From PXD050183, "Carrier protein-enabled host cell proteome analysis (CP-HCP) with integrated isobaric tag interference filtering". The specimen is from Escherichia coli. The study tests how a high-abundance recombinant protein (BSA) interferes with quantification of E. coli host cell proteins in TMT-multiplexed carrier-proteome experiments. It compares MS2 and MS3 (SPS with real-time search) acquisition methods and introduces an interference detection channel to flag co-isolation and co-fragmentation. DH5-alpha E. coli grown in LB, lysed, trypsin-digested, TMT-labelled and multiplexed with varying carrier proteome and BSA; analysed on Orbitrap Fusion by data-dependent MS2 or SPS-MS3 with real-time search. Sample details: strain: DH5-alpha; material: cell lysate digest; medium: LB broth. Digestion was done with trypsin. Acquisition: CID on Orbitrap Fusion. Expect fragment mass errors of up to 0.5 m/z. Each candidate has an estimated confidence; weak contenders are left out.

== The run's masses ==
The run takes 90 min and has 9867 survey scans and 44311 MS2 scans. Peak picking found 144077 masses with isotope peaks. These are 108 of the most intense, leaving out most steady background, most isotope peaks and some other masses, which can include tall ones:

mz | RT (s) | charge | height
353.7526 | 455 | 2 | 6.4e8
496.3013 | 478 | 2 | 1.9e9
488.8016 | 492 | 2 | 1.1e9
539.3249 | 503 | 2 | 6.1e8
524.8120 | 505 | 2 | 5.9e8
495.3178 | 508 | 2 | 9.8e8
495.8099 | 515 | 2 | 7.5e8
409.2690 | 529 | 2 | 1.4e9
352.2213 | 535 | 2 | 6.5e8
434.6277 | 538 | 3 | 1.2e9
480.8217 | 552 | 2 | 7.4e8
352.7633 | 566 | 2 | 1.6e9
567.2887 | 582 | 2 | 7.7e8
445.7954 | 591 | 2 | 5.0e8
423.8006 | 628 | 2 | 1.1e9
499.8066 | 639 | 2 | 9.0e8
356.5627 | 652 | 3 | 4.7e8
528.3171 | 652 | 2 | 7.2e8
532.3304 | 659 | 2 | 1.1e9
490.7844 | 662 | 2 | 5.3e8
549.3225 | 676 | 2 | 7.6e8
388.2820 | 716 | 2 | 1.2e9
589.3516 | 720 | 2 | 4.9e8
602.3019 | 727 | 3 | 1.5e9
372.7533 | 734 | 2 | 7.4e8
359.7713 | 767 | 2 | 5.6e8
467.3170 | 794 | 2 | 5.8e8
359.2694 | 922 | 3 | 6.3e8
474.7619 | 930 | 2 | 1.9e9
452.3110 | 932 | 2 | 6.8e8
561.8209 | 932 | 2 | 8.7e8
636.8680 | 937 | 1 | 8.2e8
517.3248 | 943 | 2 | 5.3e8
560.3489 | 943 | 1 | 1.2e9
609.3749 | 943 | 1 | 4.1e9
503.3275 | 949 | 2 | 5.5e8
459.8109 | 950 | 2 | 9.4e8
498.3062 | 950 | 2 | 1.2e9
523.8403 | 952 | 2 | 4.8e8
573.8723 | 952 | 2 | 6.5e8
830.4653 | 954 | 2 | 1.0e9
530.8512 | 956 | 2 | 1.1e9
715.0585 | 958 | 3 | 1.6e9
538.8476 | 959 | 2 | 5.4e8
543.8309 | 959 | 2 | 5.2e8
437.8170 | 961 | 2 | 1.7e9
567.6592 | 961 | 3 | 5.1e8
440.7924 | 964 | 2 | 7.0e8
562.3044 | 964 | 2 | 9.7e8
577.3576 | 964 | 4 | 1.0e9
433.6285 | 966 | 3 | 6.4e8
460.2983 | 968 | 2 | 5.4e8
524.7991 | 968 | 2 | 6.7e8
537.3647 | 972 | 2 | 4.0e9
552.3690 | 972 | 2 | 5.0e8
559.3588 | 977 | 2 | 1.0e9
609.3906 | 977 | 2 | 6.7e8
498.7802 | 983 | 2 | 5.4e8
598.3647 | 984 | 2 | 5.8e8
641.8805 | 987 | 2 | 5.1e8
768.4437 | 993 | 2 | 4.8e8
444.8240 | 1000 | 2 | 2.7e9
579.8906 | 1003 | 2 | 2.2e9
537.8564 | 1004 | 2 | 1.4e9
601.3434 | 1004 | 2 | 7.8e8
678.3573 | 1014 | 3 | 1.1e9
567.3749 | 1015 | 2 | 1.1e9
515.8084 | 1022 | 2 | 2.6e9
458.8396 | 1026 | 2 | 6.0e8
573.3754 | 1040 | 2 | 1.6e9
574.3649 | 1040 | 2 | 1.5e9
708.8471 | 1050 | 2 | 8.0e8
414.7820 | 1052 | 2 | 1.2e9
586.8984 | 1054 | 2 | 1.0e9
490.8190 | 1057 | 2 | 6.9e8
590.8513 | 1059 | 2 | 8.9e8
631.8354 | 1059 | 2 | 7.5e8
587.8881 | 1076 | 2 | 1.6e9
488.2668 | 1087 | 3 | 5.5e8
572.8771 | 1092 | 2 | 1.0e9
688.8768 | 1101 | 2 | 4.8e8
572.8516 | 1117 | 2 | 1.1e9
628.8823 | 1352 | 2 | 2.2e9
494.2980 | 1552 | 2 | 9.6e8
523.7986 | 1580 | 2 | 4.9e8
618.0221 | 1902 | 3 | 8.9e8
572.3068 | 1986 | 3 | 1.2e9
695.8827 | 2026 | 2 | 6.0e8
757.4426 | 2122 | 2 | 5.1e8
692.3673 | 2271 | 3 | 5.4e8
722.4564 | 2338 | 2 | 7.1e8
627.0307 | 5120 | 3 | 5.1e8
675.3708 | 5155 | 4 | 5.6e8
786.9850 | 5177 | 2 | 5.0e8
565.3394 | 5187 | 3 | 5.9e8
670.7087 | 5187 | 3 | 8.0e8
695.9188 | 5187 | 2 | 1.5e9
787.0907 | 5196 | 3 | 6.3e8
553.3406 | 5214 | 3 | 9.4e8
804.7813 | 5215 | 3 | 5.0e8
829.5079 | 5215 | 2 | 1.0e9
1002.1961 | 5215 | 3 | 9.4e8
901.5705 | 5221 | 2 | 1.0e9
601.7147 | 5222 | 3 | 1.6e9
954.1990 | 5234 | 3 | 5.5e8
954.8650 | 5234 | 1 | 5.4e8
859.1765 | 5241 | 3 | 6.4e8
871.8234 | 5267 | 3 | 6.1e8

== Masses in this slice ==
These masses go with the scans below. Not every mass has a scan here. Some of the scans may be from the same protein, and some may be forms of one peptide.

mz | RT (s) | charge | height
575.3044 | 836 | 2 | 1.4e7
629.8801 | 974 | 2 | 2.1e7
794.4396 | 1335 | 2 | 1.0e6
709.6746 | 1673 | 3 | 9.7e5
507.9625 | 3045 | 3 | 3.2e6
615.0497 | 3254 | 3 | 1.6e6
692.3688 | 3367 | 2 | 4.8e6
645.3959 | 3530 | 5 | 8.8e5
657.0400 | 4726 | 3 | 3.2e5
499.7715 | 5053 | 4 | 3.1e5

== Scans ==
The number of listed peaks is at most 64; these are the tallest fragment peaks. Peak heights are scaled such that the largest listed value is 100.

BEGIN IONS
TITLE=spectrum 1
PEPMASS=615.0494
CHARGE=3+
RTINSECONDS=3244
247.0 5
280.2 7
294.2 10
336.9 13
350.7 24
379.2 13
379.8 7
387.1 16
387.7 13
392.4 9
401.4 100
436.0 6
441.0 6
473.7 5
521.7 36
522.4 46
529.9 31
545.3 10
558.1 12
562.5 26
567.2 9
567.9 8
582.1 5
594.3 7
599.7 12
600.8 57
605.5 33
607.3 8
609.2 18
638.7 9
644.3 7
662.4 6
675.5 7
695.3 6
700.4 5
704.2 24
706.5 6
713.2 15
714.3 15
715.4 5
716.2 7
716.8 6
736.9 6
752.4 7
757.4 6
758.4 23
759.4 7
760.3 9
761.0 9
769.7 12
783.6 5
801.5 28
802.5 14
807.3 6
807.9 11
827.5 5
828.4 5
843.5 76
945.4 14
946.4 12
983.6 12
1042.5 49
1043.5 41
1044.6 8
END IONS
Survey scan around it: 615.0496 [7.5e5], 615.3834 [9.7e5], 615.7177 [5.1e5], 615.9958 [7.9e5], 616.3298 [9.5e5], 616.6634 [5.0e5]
Rank 1: [TMT6plex]-K[TMT6plex]LTPPQISTLMR
Match confidence: 0.99
From: UPF0246 protein YaaA (yaaA, Q8XA76)
Annotated peaks: b1++ at 294.2, b2++ at 350.7, b3++ at 401.4, y9++ at 521.7, b6++ at 562.5, y5 at 607.3, precursor-H2O+++ at 609.2, b8++ at 662.4, b2 at 700.4, b9++ at 713.2, b10++ at 769.7, b3-H2O at 783.6, b3 at 801.5, b3 isotope at 802.5, y8 at 945.4, y9 at 1042.5

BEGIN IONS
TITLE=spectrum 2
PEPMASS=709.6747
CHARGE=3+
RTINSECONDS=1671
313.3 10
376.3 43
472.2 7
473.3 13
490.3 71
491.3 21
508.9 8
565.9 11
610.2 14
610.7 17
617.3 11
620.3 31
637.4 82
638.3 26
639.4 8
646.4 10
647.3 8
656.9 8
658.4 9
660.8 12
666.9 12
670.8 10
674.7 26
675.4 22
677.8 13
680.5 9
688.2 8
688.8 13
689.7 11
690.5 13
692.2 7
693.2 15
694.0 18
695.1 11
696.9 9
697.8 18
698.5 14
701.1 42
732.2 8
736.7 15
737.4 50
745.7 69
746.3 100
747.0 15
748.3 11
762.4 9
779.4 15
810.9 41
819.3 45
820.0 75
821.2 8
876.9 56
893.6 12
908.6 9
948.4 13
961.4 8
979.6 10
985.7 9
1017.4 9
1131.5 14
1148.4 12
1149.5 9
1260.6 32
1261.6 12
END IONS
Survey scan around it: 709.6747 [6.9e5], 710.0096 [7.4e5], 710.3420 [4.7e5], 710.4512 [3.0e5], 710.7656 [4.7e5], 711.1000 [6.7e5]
Rank 1: HMNADTDYSIAEAAFNK[TMT6plex]
Match confidence: 0.90
From: Maltose/maltodextrin-binding periplasmic protein (malE, P0AEY0)
Annotated peaks: y1 at 376.3, y2-H2O at 472.2, y2-NH3 at 473.3, y2 at 490.3, y2 isotope at 491.3, b10-H2O++ at 565.9, b11++ at 610.7, y3 at 637.4, y3 isotope at 638.3, b12++ at 674.7, y4-H2O at 690.5, b14++ at 746.3, y5-NH3 at 762.4, y5 at 779.4, b15++ at 819.3, y6 at 908.6, b8 at 948.4, y7 at 979.6, b9-H2O at 1017.4, b10 at 1148.4, b10 isotope at 1149.5

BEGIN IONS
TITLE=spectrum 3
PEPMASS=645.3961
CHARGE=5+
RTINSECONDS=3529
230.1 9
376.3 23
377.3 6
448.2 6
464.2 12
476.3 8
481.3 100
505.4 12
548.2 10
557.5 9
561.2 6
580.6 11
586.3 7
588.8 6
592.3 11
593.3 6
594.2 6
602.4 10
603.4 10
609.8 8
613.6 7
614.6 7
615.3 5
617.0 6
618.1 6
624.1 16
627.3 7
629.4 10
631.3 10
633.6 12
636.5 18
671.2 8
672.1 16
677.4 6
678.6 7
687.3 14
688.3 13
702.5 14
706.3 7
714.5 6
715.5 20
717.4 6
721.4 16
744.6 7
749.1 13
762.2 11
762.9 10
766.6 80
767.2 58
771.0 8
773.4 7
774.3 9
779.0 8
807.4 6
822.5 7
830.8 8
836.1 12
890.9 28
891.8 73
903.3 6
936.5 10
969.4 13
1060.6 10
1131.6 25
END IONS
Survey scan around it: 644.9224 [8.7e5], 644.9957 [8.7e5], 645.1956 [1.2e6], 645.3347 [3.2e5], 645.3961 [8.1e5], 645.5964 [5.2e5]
Rank 1: [TMT6plex]-WVAMGEEYK[TMT6plex]LDGVK[TMT6plex]PPK[TMT6plex]K[TMT6plex] picked at isotope +2
Match confidence: 0.99
From: Pyruvate formate-lyase 1-activating enzyme (pflA, P0A9N6)
Annotated peaks: y1 at 376.3, y1 isotope at 377.3, b3 at 586.3, y2-H2O at 715.5, b4 at 717.4, b5 at 774.3, b11++ at 890.9, b6 at 903.3, b13++ at 969.4

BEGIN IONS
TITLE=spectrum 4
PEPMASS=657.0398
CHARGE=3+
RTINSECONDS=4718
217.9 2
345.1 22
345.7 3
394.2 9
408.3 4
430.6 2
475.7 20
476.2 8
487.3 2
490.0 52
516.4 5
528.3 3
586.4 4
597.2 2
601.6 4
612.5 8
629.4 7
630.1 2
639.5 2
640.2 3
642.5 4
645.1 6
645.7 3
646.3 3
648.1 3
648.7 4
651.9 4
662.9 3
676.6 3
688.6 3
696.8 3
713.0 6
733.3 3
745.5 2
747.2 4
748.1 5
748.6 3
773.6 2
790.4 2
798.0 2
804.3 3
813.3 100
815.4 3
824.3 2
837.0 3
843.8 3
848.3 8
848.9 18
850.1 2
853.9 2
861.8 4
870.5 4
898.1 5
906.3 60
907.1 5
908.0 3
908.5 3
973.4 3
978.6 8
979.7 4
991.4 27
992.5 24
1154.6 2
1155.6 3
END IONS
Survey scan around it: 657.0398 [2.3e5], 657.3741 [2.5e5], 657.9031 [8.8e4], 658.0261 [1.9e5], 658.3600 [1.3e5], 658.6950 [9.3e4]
Rank 1: [TMT6plex]-DK[TMT6plex]LYPFTWDAVR
Match confidence: 0.99
From: Maltose/maltodextrin-binding periplasmic protein (malE, P0AEY0)
Annotated peaks: y3 or b1 at 345.1, b4++ at 490.0, y11++ or b9++ at 813.3, b3 at 815.4, b10++ at 848.9, b11++ at 898.1, b4 at 978.6, b4 isotope at 979.7, y8 at 991.4, y9 at 1154.6

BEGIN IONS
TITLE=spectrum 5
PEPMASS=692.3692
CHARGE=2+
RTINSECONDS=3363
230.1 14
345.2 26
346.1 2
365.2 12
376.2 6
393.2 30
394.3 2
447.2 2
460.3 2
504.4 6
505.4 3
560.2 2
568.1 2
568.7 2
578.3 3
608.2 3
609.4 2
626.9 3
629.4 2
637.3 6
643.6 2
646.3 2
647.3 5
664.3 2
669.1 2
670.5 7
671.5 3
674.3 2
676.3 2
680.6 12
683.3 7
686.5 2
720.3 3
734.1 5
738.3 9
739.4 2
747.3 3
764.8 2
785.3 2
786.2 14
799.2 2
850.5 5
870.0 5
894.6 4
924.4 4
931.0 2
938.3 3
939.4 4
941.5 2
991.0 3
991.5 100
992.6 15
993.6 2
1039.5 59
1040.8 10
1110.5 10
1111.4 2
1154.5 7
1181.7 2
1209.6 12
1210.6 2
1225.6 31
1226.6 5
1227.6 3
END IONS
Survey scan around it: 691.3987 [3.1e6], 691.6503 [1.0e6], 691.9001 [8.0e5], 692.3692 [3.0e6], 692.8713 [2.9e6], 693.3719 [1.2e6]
Rank 1: [TMT6plex]-YPFTWDAVR
Match confidence: 0.99
From: Maltose/maltodextrin-binding periplasmic protein (malE, P0AEY0)
Annotated peaks: y3 at 345.2, a1 at 365.2, b1 at 393.2, b1 isotope at 394.3, b3 at 637.3, precursor-H2O++ at 683.3, b4-H2O at 720.3, b4 at 738.3, b4 isotope at 739.4, y6 at 747.3, b5 at 924.4, y8 at 991.5, y8 isotope at 992.6, b6 at 1039.5, b7 at 1110.5, b7 isotope at 1111.4, b8 at 1209.6, b8 isotope at 1210.6

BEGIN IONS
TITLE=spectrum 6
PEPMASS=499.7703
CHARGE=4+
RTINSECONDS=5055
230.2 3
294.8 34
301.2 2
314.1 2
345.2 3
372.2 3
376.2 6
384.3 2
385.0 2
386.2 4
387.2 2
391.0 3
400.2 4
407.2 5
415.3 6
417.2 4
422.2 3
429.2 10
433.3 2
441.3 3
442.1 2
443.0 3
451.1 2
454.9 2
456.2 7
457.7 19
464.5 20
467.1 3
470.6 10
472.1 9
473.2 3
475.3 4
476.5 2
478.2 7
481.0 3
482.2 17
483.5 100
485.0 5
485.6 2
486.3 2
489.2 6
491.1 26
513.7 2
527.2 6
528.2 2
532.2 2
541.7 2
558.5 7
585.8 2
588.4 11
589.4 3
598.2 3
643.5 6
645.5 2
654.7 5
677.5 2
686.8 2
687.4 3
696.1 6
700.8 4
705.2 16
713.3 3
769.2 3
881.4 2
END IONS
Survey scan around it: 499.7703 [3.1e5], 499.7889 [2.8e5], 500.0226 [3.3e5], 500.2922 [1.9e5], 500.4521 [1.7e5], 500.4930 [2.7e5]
Rank 1: FGGYAQSGLLAEITPDK[TMT6plex]
Match confidence: 0.80
Could also be: another sequence or form (prob. 0.20)
From: Maltose/maltodextrin-binding periplasmic protein (malE, P0AEY0), if the peptide is right
Annotated peaks: y3++ at 294.8, y1 at 376.2, y2 at 491.1, y3 at 588.4, y3 isotope at 589.4, b14++ at 705.2, b9 at 881.4

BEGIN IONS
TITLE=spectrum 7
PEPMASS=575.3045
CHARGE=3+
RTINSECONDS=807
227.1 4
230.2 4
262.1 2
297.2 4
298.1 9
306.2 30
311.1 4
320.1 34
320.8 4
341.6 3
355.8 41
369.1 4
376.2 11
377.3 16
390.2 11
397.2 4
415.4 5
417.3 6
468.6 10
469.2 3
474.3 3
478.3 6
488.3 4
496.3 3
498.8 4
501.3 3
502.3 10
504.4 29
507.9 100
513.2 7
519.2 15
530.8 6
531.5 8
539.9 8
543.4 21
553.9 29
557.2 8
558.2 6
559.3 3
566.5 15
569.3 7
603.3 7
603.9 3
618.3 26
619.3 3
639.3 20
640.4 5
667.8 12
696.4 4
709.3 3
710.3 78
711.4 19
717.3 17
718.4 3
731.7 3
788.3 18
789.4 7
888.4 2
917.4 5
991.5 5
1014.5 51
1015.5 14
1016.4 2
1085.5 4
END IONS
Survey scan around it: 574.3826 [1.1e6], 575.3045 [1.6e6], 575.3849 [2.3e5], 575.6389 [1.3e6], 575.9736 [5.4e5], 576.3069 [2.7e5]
Rank 1: [TMT6plex]-ANSHAPEAVVEGASR
Match confidence: 0.99
From: Tol-Pal system protein TolQ (tolQ, P0ABV0)
Annotated peaks: y2 at 262.1, b4++ at 320.1, b5++ at 355.8, y4 at 390.2, b2-H2O at 397.2, b7++ at 468.6, a3 at 474.3, b3 at 502.3, b8++ at 504.4, y10++ at 507.9, y5 at 519.2, y11++ at 543.4, b9++ at 553.9, y6 at 618.3, y6 isotope at 619.3, b4 at 639.3, b4 isotope at 640.4, b11++ at 667.8, b12++ at 696.4, b5 at 710.3, b5 isotope at 711.4, y7 at 717.3, y7 isotope at 718.4, b13++ at 731.7, y8 at 788.3, y9 at 917.4, y10 at 1014.5, y10 isotope at 1015.5, y11 at 1085.5

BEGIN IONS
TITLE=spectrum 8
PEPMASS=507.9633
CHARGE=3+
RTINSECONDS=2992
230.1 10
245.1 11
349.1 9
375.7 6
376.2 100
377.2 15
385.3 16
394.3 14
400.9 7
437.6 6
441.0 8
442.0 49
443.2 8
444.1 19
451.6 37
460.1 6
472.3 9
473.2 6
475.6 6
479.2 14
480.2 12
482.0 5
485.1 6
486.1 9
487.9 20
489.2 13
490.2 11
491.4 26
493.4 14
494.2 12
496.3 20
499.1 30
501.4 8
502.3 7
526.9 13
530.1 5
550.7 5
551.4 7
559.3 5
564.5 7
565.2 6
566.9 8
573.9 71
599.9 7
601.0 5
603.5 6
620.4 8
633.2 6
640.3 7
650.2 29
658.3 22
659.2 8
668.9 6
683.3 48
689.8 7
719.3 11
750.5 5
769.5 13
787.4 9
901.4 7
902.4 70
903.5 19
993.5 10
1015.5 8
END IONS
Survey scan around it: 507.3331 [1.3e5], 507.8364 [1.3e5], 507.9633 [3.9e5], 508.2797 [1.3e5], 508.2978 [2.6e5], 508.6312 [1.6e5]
Rank 1: [TMT6plex]-EVTVEDLMK[TMT6plex]
Match confidence: 0.98
From: Pyruvate formate-lyase 1-activating enzyme (pflA, P0A9N6)
Annotated peaks: y1 at 376.2, y1 isotope at 377.2, b5-H2O++ at 385.3, b5++ at 394.3, b6++ at 451.6, y2-H2O at 489.2, b3 at 559.3, b8++ at 573.9, y3 at 620.4, b4 at 658.3, b4 isotope at 659.2, b5 at 787.4, b6 at 902.4, b6 isotope at 903.5, b7 at 1015.5

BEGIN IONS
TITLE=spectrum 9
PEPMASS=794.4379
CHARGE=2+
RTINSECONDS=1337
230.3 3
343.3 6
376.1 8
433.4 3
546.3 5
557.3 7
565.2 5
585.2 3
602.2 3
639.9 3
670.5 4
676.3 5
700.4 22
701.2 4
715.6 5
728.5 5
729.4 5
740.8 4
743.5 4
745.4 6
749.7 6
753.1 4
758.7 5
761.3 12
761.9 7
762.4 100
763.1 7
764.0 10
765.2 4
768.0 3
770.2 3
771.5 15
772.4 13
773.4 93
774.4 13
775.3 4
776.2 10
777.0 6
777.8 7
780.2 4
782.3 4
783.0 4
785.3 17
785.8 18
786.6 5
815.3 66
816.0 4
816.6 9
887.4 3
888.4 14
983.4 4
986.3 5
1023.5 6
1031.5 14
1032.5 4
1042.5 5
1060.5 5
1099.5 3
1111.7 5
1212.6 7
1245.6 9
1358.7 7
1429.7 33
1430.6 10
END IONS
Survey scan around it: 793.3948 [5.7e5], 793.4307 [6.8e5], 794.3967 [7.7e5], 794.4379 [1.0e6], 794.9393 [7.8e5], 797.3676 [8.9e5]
Rank 1: [TMT6plex]-IGQGDDPWGGK[TMT6plex]
Match confidence: 0.99
From: Protein YceI (yceI, P0A8X3)
Annotated peaks: b1 at 343.3, y1 at 376.1, y2 at 433.4, a4 at 557.3, b4 at 585.2, y4 at 676.3, b5 at 700.4, b5 isotope at 701.2, y5 at 773.4, y5 isotope at 774.4, precursor-H2O++ at 785.3, b6 at 815.3, y6 at 888.4, y8-H2O at 1042.5, y8 at 1060.5, b10 at 1212.6, y10 at 1245.6

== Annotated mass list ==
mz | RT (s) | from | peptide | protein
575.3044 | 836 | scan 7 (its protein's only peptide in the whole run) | [TMT6plex]-ANSHAPEAVVEGASR | tolQ (rests on one peptide)
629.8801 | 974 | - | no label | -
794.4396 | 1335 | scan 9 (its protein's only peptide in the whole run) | [TMT6plex]-IGQGDDPWGGK[TMT6plex] | yceI (rests on one peptide)
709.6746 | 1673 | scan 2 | HMNADTDYSIAEAAFNK[TMT6plex] | malE
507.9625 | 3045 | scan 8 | [TMT6plex]-EVTVEDLMK[TMT6plex] | pflA
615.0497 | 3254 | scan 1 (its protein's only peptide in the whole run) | [TMT6plex]-K[TMT6plex]LTPPQISTLMR | yaaA (rests on one peptide)
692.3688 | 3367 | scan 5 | [TMT6plex]-YPFTWDAVR | malE
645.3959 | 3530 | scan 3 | [TMT6plex]-WVAMGEEYK[TMT6plex]LDGVK[TMT6plex]PPK[TMT6plex]K[TMT6plex] picked at isotope +2 | pflA
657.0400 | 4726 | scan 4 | [TMT6plex]-DK[TMT6plex]LYPFTWDAVR | malE
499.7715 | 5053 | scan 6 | FGGYAQSGLLAEITPDK[TMT6plex] (uncertain) | malE, if the peptide is right

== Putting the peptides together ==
- Scans 2, 4 and 5: 3 peptides of Maltose/maltodextrin-binding periplasmic protein (malE, P0AEY0). These scans cover residues 113-124 and 229-245 of its 396 residues. Scan 6 may belong here too.
- Scans 3 and 8: 2 peptides of Pyruvate formate-lyase 1-activating enzyme (pflA, P0A9N6). These scans cover residues 50-58 and 210-227 of its 246 residues.